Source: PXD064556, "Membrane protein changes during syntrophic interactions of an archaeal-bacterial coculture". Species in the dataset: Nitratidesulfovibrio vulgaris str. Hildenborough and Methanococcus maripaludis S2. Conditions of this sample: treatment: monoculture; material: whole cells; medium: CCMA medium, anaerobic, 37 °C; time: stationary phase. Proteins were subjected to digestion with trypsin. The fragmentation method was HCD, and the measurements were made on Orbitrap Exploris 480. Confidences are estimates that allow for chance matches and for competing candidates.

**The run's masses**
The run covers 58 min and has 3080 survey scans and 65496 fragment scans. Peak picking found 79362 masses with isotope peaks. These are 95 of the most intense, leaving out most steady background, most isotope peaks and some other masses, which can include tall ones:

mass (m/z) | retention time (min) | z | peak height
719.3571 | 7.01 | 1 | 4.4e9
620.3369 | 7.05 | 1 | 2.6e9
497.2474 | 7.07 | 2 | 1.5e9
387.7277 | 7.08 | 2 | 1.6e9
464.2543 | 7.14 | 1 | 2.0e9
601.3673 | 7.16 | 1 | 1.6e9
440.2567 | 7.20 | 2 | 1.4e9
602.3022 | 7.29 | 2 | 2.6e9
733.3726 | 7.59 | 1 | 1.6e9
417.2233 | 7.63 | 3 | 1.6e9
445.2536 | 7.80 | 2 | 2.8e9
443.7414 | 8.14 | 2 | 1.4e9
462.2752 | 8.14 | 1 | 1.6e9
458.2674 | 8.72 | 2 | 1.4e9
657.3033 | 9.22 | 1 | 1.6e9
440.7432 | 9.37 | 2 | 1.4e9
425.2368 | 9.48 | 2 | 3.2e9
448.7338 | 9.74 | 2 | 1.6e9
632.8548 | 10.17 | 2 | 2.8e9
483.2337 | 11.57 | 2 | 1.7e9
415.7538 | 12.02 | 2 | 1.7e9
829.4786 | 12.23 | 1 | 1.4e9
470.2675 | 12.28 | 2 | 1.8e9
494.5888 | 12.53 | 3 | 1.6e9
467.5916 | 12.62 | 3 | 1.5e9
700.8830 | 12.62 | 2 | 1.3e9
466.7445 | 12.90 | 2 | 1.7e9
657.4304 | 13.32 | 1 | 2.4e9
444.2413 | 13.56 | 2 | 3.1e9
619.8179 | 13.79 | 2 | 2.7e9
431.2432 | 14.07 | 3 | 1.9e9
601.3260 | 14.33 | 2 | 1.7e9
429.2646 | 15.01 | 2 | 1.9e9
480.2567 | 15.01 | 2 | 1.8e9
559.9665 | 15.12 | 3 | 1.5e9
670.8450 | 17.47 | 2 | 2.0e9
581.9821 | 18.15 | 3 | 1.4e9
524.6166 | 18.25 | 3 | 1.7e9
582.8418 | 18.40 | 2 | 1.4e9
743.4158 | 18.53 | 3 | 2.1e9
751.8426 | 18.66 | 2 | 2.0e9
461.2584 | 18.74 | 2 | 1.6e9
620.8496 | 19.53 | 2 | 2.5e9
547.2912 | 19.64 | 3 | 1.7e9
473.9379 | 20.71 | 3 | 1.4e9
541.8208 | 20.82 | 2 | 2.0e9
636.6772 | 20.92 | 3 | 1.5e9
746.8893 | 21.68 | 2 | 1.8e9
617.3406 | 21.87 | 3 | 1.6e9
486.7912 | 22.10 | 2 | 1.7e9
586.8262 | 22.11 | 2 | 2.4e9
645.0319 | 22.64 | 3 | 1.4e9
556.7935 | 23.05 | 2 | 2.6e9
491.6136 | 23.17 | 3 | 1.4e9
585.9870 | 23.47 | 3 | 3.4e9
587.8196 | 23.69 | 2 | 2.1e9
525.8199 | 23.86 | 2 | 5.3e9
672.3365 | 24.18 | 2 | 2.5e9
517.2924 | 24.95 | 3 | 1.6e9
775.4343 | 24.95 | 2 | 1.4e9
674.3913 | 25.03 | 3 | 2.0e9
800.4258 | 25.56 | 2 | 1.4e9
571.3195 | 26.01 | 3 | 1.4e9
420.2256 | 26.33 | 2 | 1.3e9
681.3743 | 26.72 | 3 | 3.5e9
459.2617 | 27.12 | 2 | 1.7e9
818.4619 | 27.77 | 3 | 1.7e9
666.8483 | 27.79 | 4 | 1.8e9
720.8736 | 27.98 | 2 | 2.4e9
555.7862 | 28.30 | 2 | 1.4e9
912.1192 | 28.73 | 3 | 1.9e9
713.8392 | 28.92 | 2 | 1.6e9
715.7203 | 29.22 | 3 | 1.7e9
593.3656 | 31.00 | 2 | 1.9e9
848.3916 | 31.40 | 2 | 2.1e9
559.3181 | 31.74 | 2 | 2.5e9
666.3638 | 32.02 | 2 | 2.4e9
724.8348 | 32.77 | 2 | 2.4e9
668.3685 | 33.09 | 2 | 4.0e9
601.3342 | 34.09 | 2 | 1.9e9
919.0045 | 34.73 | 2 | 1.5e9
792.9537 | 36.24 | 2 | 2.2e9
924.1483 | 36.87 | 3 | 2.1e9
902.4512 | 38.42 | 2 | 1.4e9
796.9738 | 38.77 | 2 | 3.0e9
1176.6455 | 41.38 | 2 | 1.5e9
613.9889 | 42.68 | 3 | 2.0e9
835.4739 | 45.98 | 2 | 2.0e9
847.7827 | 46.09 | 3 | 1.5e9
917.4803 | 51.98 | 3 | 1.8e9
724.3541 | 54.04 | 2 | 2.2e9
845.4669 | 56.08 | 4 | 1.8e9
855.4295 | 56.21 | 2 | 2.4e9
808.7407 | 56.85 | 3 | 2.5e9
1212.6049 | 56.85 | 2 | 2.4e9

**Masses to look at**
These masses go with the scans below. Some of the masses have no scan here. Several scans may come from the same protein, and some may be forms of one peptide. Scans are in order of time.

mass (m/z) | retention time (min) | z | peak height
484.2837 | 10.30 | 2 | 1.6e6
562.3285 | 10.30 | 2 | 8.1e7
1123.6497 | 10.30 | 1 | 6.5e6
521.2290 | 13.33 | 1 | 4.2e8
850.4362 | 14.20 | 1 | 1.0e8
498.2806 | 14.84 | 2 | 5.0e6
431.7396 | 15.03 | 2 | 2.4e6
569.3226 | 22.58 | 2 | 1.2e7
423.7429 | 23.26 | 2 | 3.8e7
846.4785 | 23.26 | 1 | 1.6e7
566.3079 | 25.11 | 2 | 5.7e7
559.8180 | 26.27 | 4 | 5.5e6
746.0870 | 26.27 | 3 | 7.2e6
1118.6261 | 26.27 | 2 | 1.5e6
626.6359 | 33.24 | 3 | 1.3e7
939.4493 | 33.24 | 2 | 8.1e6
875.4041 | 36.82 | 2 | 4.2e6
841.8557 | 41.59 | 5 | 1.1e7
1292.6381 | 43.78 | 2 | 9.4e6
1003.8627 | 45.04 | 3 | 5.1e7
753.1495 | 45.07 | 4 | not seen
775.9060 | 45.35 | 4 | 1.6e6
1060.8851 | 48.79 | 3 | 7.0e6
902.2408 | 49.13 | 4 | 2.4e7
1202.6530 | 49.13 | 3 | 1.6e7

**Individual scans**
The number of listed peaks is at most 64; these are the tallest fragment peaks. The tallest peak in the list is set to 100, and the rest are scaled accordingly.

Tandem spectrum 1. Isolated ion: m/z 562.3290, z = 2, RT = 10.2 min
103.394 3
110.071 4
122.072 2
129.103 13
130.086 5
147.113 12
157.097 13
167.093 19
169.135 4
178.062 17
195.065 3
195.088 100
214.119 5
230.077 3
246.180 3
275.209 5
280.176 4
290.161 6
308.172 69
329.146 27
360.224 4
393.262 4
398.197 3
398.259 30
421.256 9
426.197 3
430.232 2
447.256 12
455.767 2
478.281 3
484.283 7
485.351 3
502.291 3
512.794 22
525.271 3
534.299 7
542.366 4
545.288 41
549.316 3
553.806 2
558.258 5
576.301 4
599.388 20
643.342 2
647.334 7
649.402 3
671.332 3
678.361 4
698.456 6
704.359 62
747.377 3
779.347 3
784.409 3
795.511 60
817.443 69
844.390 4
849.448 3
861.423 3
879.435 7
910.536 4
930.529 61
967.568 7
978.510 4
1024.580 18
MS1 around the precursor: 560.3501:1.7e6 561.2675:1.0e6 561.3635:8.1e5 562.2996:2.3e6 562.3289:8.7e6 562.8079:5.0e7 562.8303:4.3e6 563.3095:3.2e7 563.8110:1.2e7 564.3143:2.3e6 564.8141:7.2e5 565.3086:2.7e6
Peak assignments: {"147.113": "y1+", "275.209": "y2+", "542.366": "y5+", "599.388": "y6+", "698.456": "y7+", "795.511": "y8+", "398.259": "y8++", "910.536": "y9+", "455.767": "y9++", "484.283": "y10++", "1024.580": "y11+", "512.794": "y11++", "157.097": "b2+", "214.119": "b3+", "329.146": "b4+", "426.197": "b5+", "525.271": "b6+", "849.448": "b10+", "130.086": "y1-NH3+", "447.256": "y9-NH3++", "129.103": "a2+", "230.077": "GGD internal"}
Call: VGGDPVGGPIKK, secure
Likely interfering peptide: GHLIGAESNVK, charge 2, m/z 562.81; its peaks: b2+ 195.088, y2+ 246.180, b3+ 308.172, y3+ 360.224, b4+ 421.256, b5+ 478.281, b6+ 549.316, y5+ 576.301, y6+ 647.334, b7+ 678.361, y7+ 704.359, y8+ 817.443, b9+ 879.435, y9+ 930.529

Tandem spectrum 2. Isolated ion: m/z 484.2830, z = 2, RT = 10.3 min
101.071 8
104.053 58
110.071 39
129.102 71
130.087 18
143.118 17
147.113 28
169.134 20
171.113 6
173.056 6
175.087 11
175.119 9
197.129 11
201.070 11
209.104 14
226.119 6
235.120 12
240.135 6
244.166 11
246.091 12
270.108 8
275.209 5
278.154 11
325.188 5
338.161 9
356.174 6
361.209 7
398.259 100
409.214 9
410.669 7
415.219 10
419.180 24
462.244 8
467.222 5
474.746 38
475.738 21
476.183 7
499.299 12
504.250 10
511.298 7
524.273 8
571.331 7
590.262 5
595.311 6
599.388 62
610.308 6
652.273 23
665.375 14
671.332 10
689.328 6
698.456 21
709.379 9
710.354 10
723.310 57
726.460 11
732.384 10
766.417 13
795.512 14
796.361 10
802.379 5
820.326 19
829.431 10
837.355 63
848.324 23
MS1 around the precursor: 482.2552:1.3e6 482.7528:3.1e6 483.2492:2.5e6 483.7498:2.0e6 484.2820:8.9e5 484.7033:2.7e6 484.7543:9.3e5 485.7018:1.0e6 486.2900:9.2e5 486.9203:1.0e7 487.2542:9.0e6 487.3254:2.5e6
Relative to scan 1, this peptide measures about 156.09 Da lighter. The two peak together, so the shorter may have broken off the longer in the ion source. Shared peaks include scan 1's y1+, y2+, y6+, y7+, y8+ and y8++. Moved by the same mass: that scan's b4+ to 173.056 (b2+ here), b5+ to 270.108 (b3+ here).
Peak assignments: {"147.113": "y1+", "275.209": "y2+", "599.388": "y6+", "698.456": "y7+", "795.512": "y8+", "398.259": "y8++", "173.056": "b2+", "270.108": "b3+", "129.102": "y1-H2O+", "130.087": "y1-NH3+", "325.188": "GGPI internal"}
Call: GDPVGGPIKK, secure

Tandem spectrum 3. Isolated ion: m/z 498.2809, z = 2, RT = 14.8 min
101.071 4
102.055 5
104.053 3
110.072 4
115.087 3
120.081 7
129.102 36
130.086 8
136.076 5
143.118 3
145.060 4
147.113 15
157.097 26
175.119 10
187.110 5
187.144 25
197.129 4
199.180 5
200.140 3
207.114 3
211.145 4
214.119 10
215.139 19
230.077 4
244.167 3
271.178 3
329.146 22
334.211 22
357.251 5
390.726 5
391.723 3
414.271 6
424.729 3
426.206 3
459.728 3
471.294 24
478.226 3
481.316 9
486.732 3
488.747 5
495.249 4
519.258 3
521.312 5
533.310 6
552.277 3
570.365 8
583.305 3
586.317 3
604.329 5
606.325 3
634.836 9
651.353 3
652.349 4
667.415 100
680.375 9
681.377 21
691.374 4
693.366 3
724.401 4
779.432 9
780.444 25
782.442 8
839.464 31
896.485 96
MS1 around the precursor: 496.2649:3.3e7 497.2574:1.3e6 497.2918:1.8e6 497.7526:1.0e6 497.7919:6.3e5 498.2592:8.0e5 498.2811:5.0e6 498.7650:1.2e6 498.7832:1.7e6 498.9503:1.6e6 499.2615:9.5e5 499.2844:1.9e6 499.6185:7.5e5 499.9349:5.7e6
Against scan 1, this peptide measures about 128.10 Da lighter. Recurring here: that scan's b2+, b3+, b4+ and y1+. Moved by the same mass, divided by the ion's charge: that scan's y5+ to 414.271 (y4+ here), y6+ to 471.294 (y5+ here), y7+ to 570.365 (y6+ here), y8+ to 667.415 (y7+ here), y8++ to 334.211 (y7++ here).
Peak assignments: {"147.113": "y1+", "357.251": "y3+", "414.271": "y4+", "471.294": "y5+", "570.365": "y6+", "667.415": "y7+", "334.211": "y7++", "782.442": "y8+", "391.723": "y8++", "839.464": "y9+", "896.485": "y10+", "157.097": "b2+", "214.119": "b3+", "329.146": "b4+", "130.086": "y1-NH3+", "129.102": "a2+", "197.129": "PV internal", "211.145": "PI internal", "230.077": "GGD internal", "521.312": "PVGGPI internal"}
Call: VGGDPVGGPIK, secure

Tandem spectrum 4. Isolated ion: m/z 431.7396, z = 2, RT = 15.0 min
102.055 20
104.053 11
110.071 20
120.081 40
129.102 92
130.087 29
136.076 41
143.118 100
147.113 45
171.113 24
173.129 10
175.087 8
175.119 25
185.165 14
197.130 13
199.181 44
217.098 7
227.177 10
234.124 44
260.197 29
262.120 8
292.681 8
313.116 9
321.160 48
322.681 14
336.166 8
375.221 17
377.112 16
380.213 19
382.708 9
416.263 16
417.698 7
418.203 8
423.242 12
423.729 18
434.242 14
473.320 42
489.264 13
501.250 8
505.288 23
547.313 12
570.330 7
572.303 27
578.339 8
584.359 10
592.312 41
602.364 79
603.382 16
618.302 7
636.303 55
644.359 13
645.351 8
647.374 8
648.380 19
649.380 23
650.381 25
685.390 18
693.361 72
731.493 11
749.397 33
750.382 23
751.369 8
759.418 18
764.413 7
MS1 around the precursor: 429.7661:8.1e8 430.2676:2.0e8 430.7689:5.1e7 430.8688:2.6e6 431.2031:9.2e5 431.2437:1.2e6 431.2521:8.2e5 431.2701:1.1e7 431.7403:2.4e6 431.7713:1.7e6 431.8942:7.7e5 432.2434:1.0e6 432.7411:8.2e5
Peak assignments: {"147.113": "y1+", "260.197": "y2+", "375.221": "y3+", "489.264": "y4+", "636.303": "y5+", "749.397": "y6+", "227.177": "b2+", "129.102": "y1-H2O+", "130.087": "y1-NH3+", "572.303": "y5-CH4SO+", "618.302": "y5-H2O+", "685.390": "y6-CH4SO+", "199.181": "a2+", "104.053": "immonium M"}
Call: LLM[+15.9949]NDLK, secure

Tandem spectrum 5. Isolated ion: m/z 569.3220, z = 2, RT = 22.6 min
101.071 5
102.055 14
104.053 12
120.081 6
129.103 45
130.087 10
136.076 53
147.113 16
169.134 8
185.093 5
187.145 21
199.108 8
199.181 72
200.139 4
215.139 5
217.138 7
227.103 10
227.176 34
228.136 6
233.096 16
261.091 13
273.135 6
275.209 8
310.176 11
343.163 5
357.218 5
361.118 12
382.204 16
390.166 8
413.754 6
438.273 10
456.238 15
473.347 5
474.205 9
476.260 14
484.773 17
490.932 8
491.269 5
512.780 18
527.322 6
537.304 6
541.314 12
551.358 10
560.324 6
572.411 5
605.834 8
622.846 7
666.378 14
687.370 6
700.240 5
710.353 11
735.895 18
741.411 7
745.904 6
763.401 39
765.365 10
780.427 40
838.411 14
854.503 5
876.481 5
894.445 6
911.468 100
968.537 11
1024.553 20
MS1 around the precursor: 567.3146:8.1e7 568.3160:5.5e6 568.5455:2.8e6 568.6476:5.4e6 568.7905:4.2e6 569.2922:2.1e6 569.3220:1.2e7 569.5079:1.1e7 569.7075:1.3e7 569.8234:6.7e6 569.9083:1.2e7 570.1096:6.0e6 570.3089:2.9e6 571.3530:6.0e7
Against scan 4, the neutral mass is about 275.16 Da heavier. Shared peaks include that scan's b2+ and y1+. Shifted by that mass: that scan's y5+ to 911.468 (y7+ here), y6+ to 1024.553 (y8+ here).
Peak assignments: {"147.113": "y1+", "310.176": "y2+", "438.273": "y3+", "551.358": "y4+", "666.378": "y5+", "780.427": "y6+", "911.468": "y7+", "456.238": "y7++", "1024.553": "y8+", "512.780": "y8++", "227.176": "b2+", "129.103": "y1-H2O+", "130.087": "y1-NH3+", "763.401": "y6-NH3+", "382.204": "y6-NH3++", "894.445": "y7-NH3+", "199.181": "a2+", "343.163": "NDL internal", "361.118": "MND internal", "474.205": "LMND internal", "104.053": "immonium M", "136.076": "immonium Y"}
Call: LLMNDLKYK, secure

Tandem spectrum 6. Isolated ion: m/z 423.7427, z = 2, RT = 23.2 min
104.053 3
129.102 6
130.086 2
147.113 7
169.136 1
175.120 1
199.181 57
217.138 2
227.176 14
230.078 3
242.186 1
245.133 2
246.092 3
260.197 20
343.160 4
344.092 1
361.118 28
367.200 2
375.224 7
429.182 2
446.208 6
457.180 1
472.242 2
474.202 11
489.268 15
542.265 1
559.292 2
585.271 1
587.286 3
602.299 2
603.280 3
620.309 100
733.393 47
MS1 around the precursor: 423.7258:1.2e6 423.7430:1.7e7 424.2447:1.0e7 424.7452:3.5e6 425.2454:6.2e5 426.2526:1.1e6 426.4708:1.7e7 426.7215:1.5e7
Compared with scan 4, the neutral mass is about 15.99 Da lighter. Shared peaks include that scan's b2+, y1+, y2+, y3+ and y4+. Shifted by that mass: that scan's y5+ to 620.309, y6+ to 733.393.
Peak assignments: {"147.113": "y1+", "260.197": "y2+", "375.224": "y3+", "489.268": "y4+", "620.309": "y5+", "733.393": "y6+", "367.200": "y6++", "227.176": "b2+", "587.286": "b5+", "129.102": "y1-H2O+", "130.086": "y1-NH3+", "242.186": "y2-H2O+", "472.242": "y4-NH3+", "602.299": "y5-H2O+", "603.280": "y5-NH3+", "199.181": "a2+", "559.292": "a5+", "217.138": "LM-CO internal", "230.078": "ND internal", "245.133": "LM internal", "246.092": "MN internal", "343.160": "NDL internal", "361.118": "MND internal", "474.202": "LMND internal", "104.053": "immonium M"}
Call: LLMNDLK, secure

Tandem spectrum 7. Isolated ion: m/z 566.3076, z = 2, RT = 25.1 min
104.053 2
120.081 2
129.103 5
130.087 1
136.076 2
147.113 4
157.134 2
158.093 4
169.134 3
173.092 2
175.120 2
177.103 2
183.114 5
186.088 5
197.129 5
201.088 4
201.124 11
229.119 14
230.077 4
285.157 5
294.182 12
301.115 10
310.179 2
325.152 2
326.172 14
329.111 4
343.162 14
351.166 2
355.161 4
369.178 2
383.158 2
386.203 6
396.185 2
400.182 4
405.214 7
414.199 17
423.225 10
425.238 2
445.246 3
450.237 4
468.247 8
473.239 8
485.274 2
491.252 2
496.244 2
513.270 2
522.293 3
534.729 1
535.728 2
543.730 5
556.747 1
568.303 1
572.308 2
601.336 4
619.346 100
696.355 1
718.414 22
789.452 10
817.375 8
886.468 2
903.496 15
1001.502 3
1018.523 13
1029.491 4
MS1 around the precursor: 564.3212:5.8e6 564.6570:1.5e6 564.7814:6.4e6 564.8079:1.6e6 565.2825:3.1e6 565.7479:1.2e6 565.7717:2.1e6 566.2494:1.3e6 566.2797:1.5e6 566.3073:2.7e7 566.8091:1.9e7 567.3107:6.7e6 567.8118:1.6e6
Peak assignments: {"147.113": "y1+", "294.182": "y2+", "423.225": "y3+", "522.293": "y4+", "619.346": "y5+", "310.179": "y5++", "718.414": "y6+", "789.452": "y7+", "903.496": "y8+", "1018.523": "y9+", "229.119": "b2+", "343.162": "b3+", "414.199": "b4+", "513.270": "b5+", "129.103": "y1-H2O+", "130.087": "y1-NH3+", "405.214": "y3-H2O+", "601.336": "y5-H2O+", "886.468": "y8-NH3+", "1001.502": "y9-NH3+", "325.152": "b3-H2O+", "396.185": "b4-H2O+", "496.244": "b5-NH3+", "201.124": "a2+", "386.203": "a4+", "485.274": "a5+", "158.093": "NA-CO internal", "169.134": "VP-CO internal", "186.088": "NA internal", "197.129": "VP internal", "230.077": "DN internal", "285.157": "NAV internal", "301.115": "DNA internal", "326.172": "PVE internal", "400.182": "DNAV internal", "425.238": "VPVE internal", "473.239": "PVEF internal", "120.081": "immonium F"}
Call: LDNAVPVEFK, secure

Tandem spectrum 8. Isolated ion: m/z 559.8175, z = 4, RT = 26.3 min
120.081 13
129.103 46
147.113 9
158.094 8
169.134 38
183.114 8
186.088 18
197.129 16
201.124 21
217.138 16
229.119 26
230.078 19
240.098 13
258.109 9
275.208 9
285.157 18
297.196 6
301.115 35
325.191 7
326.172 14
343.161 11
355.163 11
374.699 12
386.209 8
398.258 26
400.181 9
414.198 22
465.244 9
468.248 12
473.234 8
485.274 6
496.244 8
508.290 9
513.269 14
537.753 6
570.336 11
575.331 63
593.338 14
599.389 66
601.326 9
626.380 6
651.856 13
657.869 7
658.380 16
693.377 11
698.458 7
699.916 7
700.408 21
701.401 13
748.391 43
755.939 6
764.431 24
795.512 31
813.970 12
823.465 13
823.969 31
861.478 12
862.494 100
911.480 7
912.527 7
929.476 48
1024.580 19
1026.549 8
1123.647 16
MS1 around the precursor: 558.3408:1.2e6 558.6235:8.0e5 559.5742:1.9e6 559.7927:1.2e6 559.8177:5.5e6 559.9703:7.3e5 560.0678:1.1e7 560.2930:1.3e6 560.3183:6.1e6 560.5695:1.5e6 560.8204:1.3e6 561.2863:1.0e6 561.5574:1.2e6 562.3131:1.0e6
Against scan 7, this peptide measures about 1104.64 Da heavier. Recurring here: scan 7's b2+, b3+, b4+, b5+ and y1+. Shifted by that mass, divided by the ion's charge: scan 7's y5++ to 862.494 (y17++ here).
Peak assignments: {"147.113": "y1+", "275.208": "y2+", "599.389": "y6+", "698.458": "y7+", "795.512": "y8+", "398.258": "y8++", "1024.580": "y11+", "1123.647": "y12+", "626.380": "y13++", "699.916": "y14++", "764.431": "y15++", "813.970": "y16++", "862.494": "y17++", "575.331": "y17+++", "229.119": "b2+", "343.161": "b3+", "414.198": "b4+", "513.269": "b5+", "129.103": "y1-H2O+", "496.244": "b5-NH3+", "201.124": "a2+", "485.274": "a5+", "158.094": "NA-CO internal", "169.134": "VP-CO internal", "186.088": "NA internal", "197.129": "VP internal", "230.078": "DN internal", "285.157": "NAV internal", "301.115": "DNA internal", "325.191": "GGPI internal", "326.172": "PVE internal", "400.181": "DNAV internal", "700.408": "PVEFKV internal", "120.081": "immonium F"}
Call: LDNAVPVEFKVGGDPVGGPIKK, secure

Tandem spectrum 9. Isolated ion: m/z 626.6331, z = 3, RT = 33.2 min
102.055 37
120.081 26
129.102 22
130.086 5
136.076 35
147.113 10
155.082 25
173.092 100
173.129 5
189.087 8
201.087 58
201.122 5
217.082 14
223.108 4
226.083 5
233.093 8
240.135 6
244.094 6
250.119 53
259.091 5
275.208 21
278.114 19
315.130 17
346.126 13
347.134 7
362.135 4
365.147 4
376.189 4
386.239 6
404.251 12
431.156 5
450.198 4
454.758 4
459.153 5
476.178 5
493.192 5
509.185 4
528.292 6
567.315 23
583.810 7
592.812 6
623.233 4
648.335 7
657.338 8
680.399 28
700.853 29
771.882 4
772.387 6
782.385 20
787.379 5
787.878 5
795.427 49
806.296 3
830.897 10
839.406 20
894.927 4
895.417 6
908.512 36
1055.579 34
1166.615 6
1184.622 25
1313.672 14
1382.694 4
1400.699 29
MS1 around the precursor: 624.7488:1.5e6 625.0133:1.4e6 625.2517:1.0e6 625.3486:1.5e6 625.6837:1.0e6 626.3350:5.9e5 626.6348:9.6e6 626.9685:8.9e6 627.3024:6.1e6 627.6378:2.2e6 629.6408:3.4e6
Peak assignments: {"147.113": "y1+", "275.208": "y2+", "404.251": "y3+", "567.315": "y4+", "680.399": "y5+", "795.427": "y6+", "908.512": "y7+", "454.758": "y7++", "1055.579": "y8+", "528.292": "y8++", "1184.622": "y9+", "592.812": "y9++", "1313.672": "y10+", "657.338": "y10++", "1400.699": "y11+", "700.853": "y11++", "782.385": "y12++", "839.406": "y13++", "201.087": "b2+", "315.130": "b3+", "129.102": "y1-H2O+", "130.086": "y1-NH3+", "386.239": "y3-H2O+", "1166.615": "y9-H2O+", "583.810": "y9-H2O++", "648.335": "y10-H2O++", "1382.694": "y11-H2O+", "830.897": "y13-NH3++", "894.927": "y14-H2O++", "895.417": "y14-NH3++", "173.092": "a2+", "189.087": "SE-CO internal", "217.082": "SE internal", "226.083": "EN-H2O internal", "244.094": "EN internal", "250.119": "NY-CO internal", "259.091": "EE internal", "278.114": "NY internal", "346.126": "SEE internal", "347.134": "NYS-H2O internal", "365.147": "NYS internal", "376.189": "FLD internal", "493.192": "SEEF internal", "509.185": "YSEE internal", "102.055": "immonium E", "120.081": "immonium F", "136.076": "immonium Y"}
Call: AENYSEEFLDLYEKK, secure

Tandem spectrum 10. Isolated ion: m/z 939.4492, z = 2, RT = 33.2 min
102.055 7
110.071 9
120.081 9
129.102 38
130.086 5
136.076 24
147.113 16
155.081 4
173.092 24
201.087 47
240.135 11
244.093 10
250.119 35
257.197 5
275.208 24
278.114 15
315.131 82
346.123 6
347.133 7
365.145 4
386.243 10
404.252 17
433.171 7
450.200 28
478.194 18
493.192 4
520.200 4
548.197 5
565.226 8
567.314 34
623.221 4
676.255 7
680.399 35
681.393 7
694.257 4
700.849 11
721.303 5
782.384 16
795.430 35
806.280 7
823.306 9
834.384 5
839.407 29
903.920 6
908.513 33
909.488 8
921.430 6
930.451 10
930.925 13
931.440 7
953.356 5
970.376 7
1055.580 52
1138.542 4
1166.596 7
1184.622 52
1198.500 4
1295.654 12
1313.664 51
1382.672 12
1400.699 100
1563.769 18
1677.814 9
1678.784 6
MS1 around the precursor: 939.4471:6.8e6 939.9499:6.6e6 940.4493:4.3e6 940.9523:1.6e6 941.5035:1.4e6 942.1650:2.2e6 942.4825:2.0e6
The same neutral mass as scan 9, in a different charge state and at about the same time. The peaks in common include scan 9's y7+, y8+, y9+, y10+, y11+, y11++, y12++ and y13++.
Peak assignments: {"147.113": "y1+", "275.208": "y2+", "404.252": "y3+", "567.314": "y4+", "680.399": "y5+", "795.430": "y6+", "908.513": "y7+", "1055.580": "y8+", "1184.622": "y9+", "1313.664": "y10+", "1400.699": "y11+", "700.849": "y11++", "1563.769": "y12+", "782.384": "y12++", "1677.814": "y13+", "839.407": "y13++", "903.920": "y14++", "201.087": "b2+", "315.131": "b3+", "478.194": "b4+", "565.226": "b5+", "823.306": "b7+", "970.376": "b8+", "1198.500": "b10+", "129.102": "y1-H2O+", "130.086": "y1-NH3+", "257.197": "y2-H2O+", "386.243": "y3-H2O+", "1295.654": "y10-H2O+", "548.197": "b5-NH3+", "676.255": "b6-H2O+", "806.280": "b7-NH3+", "953.356": "b8-NH3+", "173.092": "a2+", "450.200": "a4+", "930.925": "p-NH3++", "244.093": "EN internal", "250.119": "NY-CO internal", "278.114": "NY internal", "346.123": "SEE internal", "347.133": "NYS-H2O internal", "365.145": "NYS internal", "493.192": "SEEF internal", "102.055": "immonium E", "120.081": "immonium F", "136.076": "immonium Y"}
Call: AENYSEEFLDLYEKK, secure

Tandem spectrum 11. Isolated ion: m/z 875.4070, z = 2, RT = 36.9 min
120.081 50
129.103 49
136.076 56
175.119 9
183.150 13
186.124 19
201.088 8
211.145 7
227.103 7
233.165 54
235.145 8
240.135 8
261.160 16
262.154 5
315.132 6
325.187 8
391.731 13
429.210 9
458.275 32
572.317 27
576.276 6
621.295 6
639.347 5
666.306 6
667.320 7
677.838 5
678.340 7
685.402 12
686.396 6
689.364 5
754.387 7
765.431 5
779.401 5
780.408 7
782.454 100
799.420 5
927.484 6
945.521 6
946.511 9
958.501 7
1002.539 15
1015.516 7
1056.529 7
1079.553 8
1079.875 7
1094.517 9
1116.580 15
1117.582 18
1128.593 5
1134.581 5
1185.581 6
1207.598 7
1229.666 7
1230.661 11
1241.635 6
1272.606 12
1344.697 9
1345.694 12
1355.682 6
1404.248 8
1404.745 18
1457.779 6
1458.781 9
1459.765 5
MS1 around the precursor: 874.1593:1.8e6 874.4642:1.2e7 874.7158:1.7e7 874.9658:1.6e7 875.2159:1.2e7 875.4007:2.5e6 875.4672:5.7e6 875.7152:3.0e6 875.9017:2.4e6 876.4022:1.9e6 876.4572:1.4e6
Against scan 9, the neutral mass is about 128.08 Da lighter. Shared peaks include that scan's b2+ and b3+. Shifted by that mass: that scan's y8+ to 927.484 (y7+ here), y9+ to 1056.529 (y8+ here), y10+ to 1185.581 (y9+ here), y11+ to 1272.606 (y10+ here).
Peak assignments: {"780.408": "y6+", "927.484": "y7+", "1056.529": "y8+", "1185.581": "y9+", "1272.606": "y10+", "201.088": "b2+", "315.132": "b3+", "129.103": "y1-H2O+", "120.081": "immonium F", "136.076": "immonium Y"}
Call: AENYSEEFLDLYEK, probable
Likely interfering peptide: IFNGAGKPLDGGPEIIAEEKLDINGYPLNPVSR, charge 4, m/z 874.21; its peaks: y1+ 175.119, b2+ 261.160, y2+ 262.154, y4+ 458.275, y5+ 572.317, y6+ 685.402, y7+ 782.454, y8+ 945.521, y9+ 1002.539, y10+ 1116.580, y11+ 1229.666, y12+ 1344.697, y13+ 1457.779

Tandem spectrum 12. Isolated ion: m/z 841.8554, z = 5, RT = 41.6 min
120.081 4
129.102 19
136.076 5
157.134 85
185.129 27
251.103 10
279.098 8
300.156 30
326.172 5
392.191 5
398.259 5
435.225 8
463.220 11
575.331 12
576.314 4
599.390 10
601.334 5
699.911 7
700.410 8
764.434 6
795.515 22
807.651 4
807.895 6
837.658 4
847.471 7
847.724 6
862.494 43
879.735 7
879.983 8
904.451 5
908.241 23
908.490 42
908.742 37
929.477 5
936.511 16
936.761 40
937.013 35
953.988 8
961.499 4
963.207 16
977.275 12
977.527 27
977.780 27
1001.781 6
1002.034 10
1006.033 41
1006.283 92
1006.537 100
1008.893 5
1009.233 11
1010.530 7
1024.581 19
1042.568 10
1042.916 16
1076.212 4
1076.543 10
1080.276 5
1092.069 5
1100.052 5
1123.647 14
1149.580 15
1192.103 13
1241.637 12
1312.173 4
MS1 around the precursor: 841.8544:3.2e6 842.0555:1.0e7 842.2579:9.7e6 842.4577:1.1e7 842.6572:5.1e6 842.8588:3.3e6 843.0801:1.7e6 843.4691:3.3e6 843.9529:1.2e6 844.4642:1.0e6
Against scan 8, this peptide measures about 1969.00 Da heavier. Shared peaks include that scan's y8+, y8++, y11+, y12+, y14++, y15++, y17++ and y17+++.
Peak assignments: {"599.390": "y6+", "795.515": "y8+", "398.259": "y8++", "1024.581": "y11+", "1123.647": "y12+", "699.911": "y14++", "764.434": "y15++", "862.494": "y17++", "575.331": "y17+++", "963.207": "y28+++", "1008.893": "y29+++", "1042.568": "y30+++", "1080.276": "y31+++", "185.129": "b2+", "300.156": "b3+", "463.220": "b4+", "1192.103": "b21++", "1241.637": "b22++", "129.102": "y1-H2O+", "157.134": "a2+", "435.225": "a4+", "326.172": "PVE internal", "601.334": "PVEFK internal", "120.081": "immonium F", "136.076": "immonium Y", "700.410": "y14++ iso1", "1009.233": "y29+++ iso1"}
Call: AIDYLDEFLTHPLVEGRLDNAVPVEFKVGGDPVGGPIKK, probable

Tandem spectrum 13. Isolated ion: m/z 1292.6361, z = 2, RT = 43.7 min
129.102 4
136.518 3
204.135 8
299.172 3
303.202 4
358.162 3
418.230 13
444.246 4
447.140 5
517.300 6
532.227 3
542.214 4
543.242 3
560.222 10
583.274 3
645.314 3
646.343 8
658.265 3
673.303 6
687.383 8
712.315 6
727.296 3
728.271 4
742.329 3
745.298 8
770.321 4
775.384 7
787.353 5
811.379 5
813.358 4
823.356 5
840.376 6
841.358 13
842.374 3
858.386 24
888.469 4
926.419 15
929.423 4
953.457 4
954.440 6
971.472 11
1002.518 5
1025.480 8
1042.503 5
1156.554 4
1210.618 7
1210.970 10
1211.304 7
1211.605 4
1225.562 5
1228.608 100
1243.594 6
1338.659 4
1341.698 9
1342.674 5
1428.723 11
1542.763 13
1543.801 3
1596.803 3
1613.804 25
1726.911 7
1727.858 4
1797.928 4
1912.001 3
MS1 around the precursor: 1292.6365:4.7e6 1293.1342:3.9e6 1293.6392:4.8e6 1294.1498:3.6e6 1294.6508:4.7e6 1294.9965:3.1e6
Peak assignments: {"204.135": "y2+", "303.202": "y3+", "418.230": "y4+", "517.300": "y5+", "646.343": "y6+", "775.384": "y7+", "888.469": "y8+", "1002.518": "y9+", "1228.608": "y11+", "1341.698": "y12+", "1428.723": "y13+", "1542.763": "y14+", "1613.804": "y15+", "1726.911": "y16+", "1797.928": "y17+", "560.222": "b5+", "673.303": "b6+", "787.353": "b7+", "858.386": "b8+", "971.472": "b9+", "1042.503": "b10+", "1156.554": "b11+", "1243.594": "b12+", "129.102": "y1-H2O+", "542.214": "b5-H2O+", "770.321": "b7-NH3+", "840.376": "b8-H2O+", "841.358": "b8-NH3+", "953.457": "b9-H2O+", "954.440": "b9-NH3+", "1025.480": "b10-NH3+", "1225.562": "b12-H2O+", "1338.659": "b13-H2O+", "532.227": "a5+", "645.314": "a6+", "299.172": "LNA internal", "358.162": "DEL internal", "447.140": "SDDE internal", "583.274": "PENLE internal", "712.315": "PENLEE internal"}
Call: LSDDELNAIANSIPENLEEVDVGK, secure

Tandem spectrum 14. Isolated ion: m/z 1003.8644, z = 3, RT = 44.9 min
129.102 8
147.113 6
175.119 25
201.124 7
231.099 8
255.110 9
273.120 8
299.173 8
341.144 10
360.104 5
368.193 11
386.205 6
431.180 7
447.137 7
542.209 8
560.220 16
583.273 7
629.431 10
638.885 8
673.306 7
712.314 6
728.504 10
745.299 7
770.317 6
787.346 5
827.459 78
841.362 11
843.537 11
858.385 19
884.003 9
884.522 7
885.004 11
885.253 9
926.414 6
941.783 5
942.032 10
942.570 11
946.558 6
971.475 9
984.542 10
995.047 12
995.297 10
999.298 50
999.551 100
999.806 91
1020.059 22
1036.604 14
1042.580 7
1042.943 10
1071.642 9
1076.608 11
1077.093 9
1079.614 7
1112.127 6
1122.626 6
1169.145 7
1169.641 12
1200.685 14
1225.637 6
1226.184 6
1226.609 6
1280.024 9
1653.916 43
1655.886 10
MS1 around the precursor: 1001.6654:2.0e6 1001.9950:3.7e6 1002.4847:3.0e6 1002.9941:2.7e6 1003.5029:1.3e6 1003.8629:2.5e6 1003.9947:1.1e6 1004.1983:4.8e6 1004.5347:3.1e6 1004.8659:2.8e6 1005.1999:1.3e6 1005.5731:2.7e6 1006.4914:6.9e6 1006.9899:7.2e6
Compared with scan 13, the neutral mass is about 425.31 Da heavier. Recurring here: scan 13's b5+, b6+, b7+, b8+ and b9+. Shifted by that mass: that scan's y3+ to 728.504 (y7+ here), y4+ to 843.537 (y8+ here), y6+ to 1071.642 (y10+ here), y7+ to 1200.685 (y11+ here), y11+ to 1653.916 (y15+ here).
Peak assignments: {"147.113": "y1+", "629.431": "y6+", "728.504": "y7+", "843.537": "y8+", "1071.642": "y10+", "1200.685": "y11+", "1653.916": "y15+", "827.459": "y15++", "884.003": "y16++", "984.542": "y18++", "1020.059": "y19++", "1076.608": "y20++", "1112.127": "y21++", "1169.145": "y22++", "201.124": "b2+", "431.180": "b4+", "560.220": "b5+", "673.306": "b6+", "787.346": "b7+", "858.385": "b8+", "971.475": "b9+", "129.102": "y1-H2O+", "542.209": "b5-H2O+", "770.317": "b7-NH3+", "841.362": "b8-NH3+", "255.110": "ANS-H2O internal", "273.120": "ANS internal", "299.173": "LNA internal", "360.104": "DDE internal", "386.205": "IANS internal", "447.137": "SDDE internal", "583.273": "PENLE internal", "712.314": "PENLEE internal", "1169.641": "y22++ iso1"}
Call: LSDDELNAIANSIPENLEEVDVGKLAIK, secure

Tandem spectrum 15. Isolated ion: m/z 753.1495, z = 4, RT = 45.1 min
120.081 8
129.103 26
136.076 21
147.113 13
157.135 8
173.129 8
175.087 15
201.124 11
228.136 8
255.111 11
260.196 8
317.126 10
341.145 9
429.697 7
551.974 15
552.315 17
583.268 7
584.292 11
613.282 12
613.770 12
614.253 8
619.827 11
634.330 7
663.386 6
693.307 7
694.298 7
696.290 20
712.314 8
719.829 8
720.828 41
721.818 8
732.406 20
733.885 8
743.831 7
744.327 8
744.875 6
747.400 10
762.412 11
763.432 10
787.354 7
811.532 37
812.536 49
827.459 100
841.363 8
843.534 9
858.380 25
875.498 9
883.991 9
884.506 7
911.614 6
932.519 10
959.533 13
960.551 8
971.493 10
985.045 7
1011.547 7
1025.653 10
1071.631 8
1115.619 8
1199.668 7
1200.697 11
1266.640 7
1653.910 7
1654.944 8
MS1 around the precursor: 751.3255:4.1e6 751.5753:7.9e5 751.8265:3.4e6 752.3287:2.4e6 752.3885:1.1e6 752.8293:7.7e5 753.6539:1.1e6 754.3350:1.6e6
The same neutral mass as scan 14, in a different charge state and at about the same time. Shared peaks include scan 14's b8+, y1+, y8+, y10+, y11+, y15+, y15++ and y16++.
Peak assignments: {"147.113": "y1+", "260.196": "y2+", "843.534": "y8+", "1071.631": "y10+", "1200.697": "y11+", "1653.910": "y15+", "827.459": "y15++", "551.974": "y15+++", "883.991": "y16++", "201.124": "b2+", "787.354": "b7+", "858.380": "b8+", "129.103": "y1-H2O+", "875.498": "y16-NH3++", "1011.547": "y19-NH3++", "841.363": "b8-NH3+", "173.129": "a2+", "341.145": "PEN internal", "712.314": "PENLEE internal"}
Call: LSDDELNAIANSIPENLEEVDVGKLAIK, probable

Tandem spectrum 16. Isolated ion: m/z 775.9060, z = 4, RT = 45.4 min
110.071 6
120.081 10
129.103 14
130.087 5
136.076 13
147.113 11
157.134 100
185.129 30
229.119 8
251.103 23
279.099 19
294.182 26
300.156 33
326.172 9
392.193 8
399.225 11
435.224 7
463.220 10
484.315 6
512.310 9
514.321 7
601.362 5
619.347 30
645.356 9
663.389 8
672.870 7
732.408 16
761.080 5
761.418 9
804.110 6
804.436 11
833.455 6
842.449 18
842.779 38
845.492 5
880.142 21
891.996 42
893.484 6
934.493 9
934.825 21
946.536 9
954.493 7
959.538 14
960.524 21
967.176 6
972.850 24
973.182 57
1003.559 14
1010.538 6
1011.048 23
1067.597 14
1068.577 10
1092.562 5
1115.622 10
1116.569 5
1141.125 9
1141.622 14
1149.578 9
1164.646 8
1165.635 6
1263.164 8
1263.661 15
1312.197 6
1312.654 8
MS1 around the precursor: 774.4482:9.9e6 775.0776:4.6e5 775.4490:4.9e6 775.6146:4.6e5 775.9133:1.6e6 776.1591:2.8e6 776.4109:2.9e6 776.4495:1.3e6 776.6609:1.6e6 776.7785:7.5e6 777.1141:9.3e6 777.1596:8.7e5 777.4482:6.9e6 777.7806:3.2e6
Compared with scan 12, this peptide measures about 1104.65 Da lighter. Recurring here: that scan's b2+, b3+ and b4+.
Peak assignments: {"147.113": "y1+", "294.182": "y2+", "619.347": "y5+", "672.870": "y12++", "891.996": "y16++", "960.524": "y17++", "1011.048": "y18++", "1067.597": "y19++", "1141.125": "y20++", "761.080": "y20+++", "804.110": "y21+++", "1263.164": "y22++", "842.449": "y22+++", "880.142": "y23+++", "934.493": "y24+++", "1010.538": "y26+++", "185.129": "b2+", "300.156": "b3+", "463.220": "b4+", "129.103": "y1-H2O+", "130.087": "y1-NH3+", "157.134": "a2+", "435.224": "a4+", "229.119": "ID internal", "251.103": "DY-CO internal", "279.099": "DY internal", "326.172": "PVE internal", "399.225": "LVEG internal", "110.071": "immonium H", "120.081": "immonium F", "136.076": "immonium Y", "761.418": "y20+++ iso1", "842.779": "y22+++ iso1", "934.825": "y24+++ iso1", "1141.622": "y20++ iso1", "1263.661": "y22++ iso1"}
Call: AIDYLDEFLTHPLVEGRLDNAVPVEFK, secure
Likely interfering peptide: ATAGPPLGPAIGPLGVNIMQVVQK, charge 3, m/z 776.78; its peaks: y6+ 732.408, b10+ 833.455, y7+ 845.492, b11+ 946.536, y8+ 959.538, b12+ 1003.559, y10+ 1115.622

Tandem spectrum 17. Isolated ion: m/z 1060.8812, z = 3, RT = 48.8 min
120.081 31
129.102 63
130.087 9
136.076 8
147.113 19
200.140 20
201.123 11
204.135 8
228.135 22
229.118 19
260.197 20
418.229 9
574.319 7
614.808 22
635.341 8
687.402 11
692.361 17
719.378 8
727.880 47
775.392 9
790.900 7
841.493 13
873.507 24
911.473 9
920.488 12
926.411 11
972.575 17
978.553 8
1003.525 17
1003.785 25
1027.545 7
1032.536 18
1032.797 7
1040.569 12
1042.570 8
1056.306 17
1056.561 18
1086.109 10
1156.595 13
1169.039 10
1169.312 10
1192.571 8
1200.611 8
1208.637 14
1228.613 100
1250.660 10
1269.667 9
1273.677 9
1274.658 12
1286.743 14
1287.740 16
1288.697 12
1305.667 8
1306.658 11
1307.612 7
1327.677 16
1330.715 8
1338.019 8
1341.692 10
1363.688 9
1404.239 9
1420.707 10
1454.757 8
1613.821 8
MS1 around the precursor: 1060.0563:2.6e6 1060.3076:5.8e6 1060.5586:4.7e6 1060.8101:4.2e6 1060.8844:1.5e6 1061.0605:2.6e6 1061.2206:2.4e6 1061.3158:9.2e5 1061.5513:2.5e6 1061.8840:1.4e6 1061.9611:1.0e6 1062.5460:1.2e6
Relative to scan 13, the neutral mass is about 596.36 Da heavier. The peaks in common include scan 13's y2+, y4+, y7+, y11+, y12+ and y15+. Moved by the same mass: scan 13's b5+ to 1156.595 (b10+ here), b6+ to 1269.667 (b11+ here), b8+ to 1454.757 (b13+ here).
Peak assignments: {"147.113": "y1+", "204.135": "y2+", "418.229": "y4+", "775.392": "y7+", "1228.613": "y11+", "614.808": "y11++", "1341.692": "y12+", "1613.821": "y15+", "1192.571": "y22++", "1420.707": "y26++", "228.135": "b2+", "1027.545": "b9+", "1156.595": "b10+", "1269.667": "b11+", "635.341": "b11++", "692.361": "b12++", "1454.757": "b13+", "727.880": "b13++", "920.488": "b17++", "129.102": "y1-H2O+", "130.087": "y1-NH3+", "719.378": "b13-NH3++", "911.473": "b17-H2O++", "200.140": "a2+", "201.123": "LS internal", "229.118": "EV internal"}
Call: NILQKLSDDELNAIANSIPENLEEVDVGK, secure

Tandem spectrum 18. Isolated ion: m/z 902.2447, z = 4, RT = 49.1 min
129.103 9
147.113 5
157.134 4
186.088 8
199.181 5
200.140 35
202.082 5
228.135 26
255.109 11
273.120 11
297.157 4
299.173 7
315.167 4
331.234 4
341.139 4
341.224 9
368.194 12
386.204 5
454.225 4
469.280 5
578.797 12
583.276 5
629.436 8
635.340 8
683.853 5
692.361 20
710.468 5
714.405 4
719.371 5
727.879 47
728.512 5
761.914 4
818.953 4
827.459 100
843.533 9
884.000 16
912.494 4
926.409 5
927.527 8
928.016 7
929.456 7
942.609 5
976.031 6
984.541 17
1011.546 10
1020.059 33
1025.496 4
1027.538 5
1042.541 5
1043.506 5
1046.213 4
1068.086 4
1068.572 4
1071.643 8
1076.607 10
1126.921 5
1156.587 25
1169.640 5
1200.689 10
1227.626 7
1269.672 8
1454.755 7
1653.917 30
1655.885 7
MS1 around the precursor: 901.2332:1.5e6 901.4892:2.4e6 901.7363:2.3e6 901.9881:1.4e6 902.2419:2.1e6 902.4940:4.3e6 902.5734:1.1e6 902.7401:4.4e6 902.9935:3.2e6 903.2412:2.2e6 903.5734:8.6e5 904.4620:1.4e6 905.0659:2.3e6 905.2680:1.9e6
Compared with scan 17, this peptide measures about 425.33 Da heavier. Recurring here: that scan's b9+, b10+, b11+, b11++, b12++, b13+, b13++ and y1+. Shifted by that mass, divided by the ion's charge: that scan's y11+ to 1653.917 (y15+ here), y11++ to 827.459 (y15++ here).
Peak assignments: {"147.113": "y1+", "331.234": "y3+", "629.436": "y6+", "728.512": "y7+", "843.533": "y8+", "942.609": "y9+", "1071.643": "y10+", "1200.689": "y11+", "714.405": "y13++", "1653.917": "y15+", "827.459": "y15++", "884.000": "y16++", "927.527": "y17++", "984.541": "y18++", "1020.059": "y19++", "1076.607": "y20++", "228.135": "b2+", "341.224": "b3+", "469.280": "b4+", "1027.538": "b9+", "1156.587": "b10+", "578.797": "b10++", "1269.672": "b11+", "635.340": "b11++", "692.361": "b12++", "1454.755": "b13+", "727.879": "b13++", "129.103": "y1-H2O+", "818.953": "y15-NH3++", "976.031": "y18-NH3++", "1011.546": "y19-NH3++", "1068.086": "y20-NH3++", "683.853": "b12-NH3++", "719.371": "b13-NH3++", "200.140": "a2+", "186.088": "NA internal", "202.082": "NS internal", "255.109": "ANS-H2O internal", "273.120": "ANS internal", "297.157": "NSI-H2O internal", "299.173": "LNA internal", "315.167": "NSI internal", "386.204": "IANS internal", "583.276": "PENLE internal"}
Call: NILQKLSDDELNAIANSIPENLEEVDVGKLAIK, secure

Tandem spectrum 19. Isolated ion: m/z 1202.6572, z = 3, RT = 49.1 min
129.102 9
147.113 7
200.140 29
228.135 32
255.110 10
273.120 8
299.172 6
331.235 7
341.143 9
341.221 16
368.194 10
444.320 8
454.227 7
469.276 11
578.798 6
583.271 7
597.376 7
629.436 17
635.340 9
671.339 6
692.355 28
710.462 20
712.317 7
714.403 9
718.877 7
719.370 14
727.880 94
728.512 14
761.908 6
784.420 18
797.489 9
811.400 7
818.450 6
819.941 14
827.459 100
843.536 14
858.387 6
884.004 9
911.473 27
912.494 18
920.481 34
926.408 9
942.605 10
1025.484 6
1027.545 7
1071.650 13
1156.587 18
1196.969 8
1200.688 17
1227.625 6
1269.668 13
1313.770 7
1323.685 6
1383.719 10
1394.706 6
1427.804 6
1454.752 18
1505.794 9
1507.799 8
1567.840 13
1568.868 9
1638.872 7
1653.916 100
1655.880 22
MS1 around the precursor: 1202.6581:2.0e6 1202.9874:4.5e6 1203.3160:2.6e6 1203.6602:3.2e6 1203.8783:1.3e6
Same neutral mass as scan 18, in a different charge state and at about the same time. Shared peaks include that scan's y8+, y9+, y10+, y11+, y13++, y15+, y15++ and y16++.
Peak assignments: {"147.113": "y1+", "331.235": "y3+", "444.320": "y4+", "629.436": "y6+", "728.512": "y7+", "843.536": "y8+", "942.605": "y9+", "1071.650": "y10+", "1200.688": "y11+", "1313.770": "y12+", "1427.804": "y13+", "714.403": "y13++", "1653.916": "y15+", "827.459": "y15++", "884.004": "y16++", "228.135": "b2+", "341.221": "b3+", "469.276": "b4+", "597.376": "b5+", "710.462": "b6+", "797.489": "b7+", "1027.545": "b9+", "1156.587": "b10+", "578.798": "b10++", "1269.668": "b11+", "635.340": "b11++", "1383.719": "b12+", "692.355": "b12++", "1454.752": "b13+", "727.880": "b13++", "1567.840": "b14+", "784.420": "b14++", "1638.872": "b15+", "819.941": "b15++", "920.481": "b17++", "129.102": "y1-H2O+", "818.450": "y15-H2O++", "718.877": "b13-H2O++", "719.370": "b13-NH3++", "911.473": "b17-H2O++", "1323.685": "b24-H2O++", "200.140": "a2+", "1196.969": "p-NH3+++", "255.110": "ANS-H2O internal", "273.120": "ANS internal", "299.172": "LNA internal", "454.227": "IPEN internal", "583.271": "PENLE internal", "712.317": "PENLEE internal"}
Call: NILQKLSDDELNAIANSIPENLEEVDVGKLAIK, secure

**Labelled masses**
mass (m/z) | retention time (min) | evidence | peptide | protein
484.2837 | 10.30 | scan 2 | GDPVGGPIKK | MMP0388
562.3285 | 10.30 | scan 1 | VGGDPVGGPIKK | MMP0388
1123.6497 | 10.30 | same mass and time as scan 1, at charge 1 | VGGDPVGGPIKK | MMP0388
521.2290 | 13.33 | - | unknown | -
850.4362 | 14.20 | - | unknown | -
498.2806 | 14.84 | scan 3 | VGGDPVGGPIK | MMP0388
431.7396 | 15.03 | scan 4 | LLM[+15.9949]NDLK | MMP0388
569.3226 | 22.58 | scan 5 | LLMNDLKYK | MMP0388
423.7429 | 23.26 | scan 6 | LLMNDLK | MMP0388
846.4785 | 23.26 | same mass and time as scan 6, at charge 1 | LLMNDLK | MMP0388
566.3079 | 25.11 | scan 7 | LDNAVPVEFK | MMP0388 (or a close relative)
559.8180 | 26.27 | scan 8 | LDNAVPVEFKVGGDPVGGPIKK | MMP0388
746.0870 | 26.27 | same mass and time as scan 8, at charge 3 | LDNAVPVEFKVGGDPVGGPIKK | MMP0388
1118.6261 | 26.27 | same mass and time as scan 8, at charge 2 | LDNAVPVEFKVGGDPVGGPIKK | MMP0388
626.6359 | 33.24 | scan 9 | AENYSEEFLDLYEKK | MMP0388
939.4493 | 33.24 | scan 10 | AENYSEEFLDLYEKK | MMP0388
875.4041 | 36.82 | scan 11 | AENYSEEFLDLYEK | MMP0388
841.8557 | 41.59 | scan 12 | AIDYLDEFLTHPLVEGRLDNAVPVEFKVGGDPVGGPIKK | MMP0388
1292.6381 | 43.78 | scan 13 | LSDDELNAIANSIPENLEEVDVGK | MMP0388
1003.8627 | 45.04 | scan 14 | LSDDELNAIANSIPENLEEVDVGKLAIK | MMP0388
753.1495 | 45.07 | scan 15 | LSDDELNAIANSIPENLEEVDVGKLAIK | MMP0388
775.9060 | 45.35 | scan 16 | AIDYLDEFLTHPLVEGRLDNAVPVEFK | MMP0388
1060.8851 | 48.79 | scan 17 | NILQKLSDDELNAIANSIPENLEEVDVGK | MMP0388
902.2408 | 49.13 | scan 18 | NILQKLSDDELNAIANSIPENLEEVDVGKLAIK | MMP0388
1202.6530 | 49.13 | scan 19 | NILQKLSDDELNAIANSIPENLEEVDVGKLAIK | MMP0388

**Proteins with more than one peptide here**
- Scans 1, 2, 3, 4, 5, 6, 7, 8, 9, 10, 11, 12, 13, 14, 15, 16, 17, 18 and 19: 15 peptides of Digeranylgeranylglycerophospholipid reductase (MMP0388, Q6M083). These scans cover residues 229-267, 311-325 and 333-374 of its 390 residues. 1 of the peptides could also come from a close relative.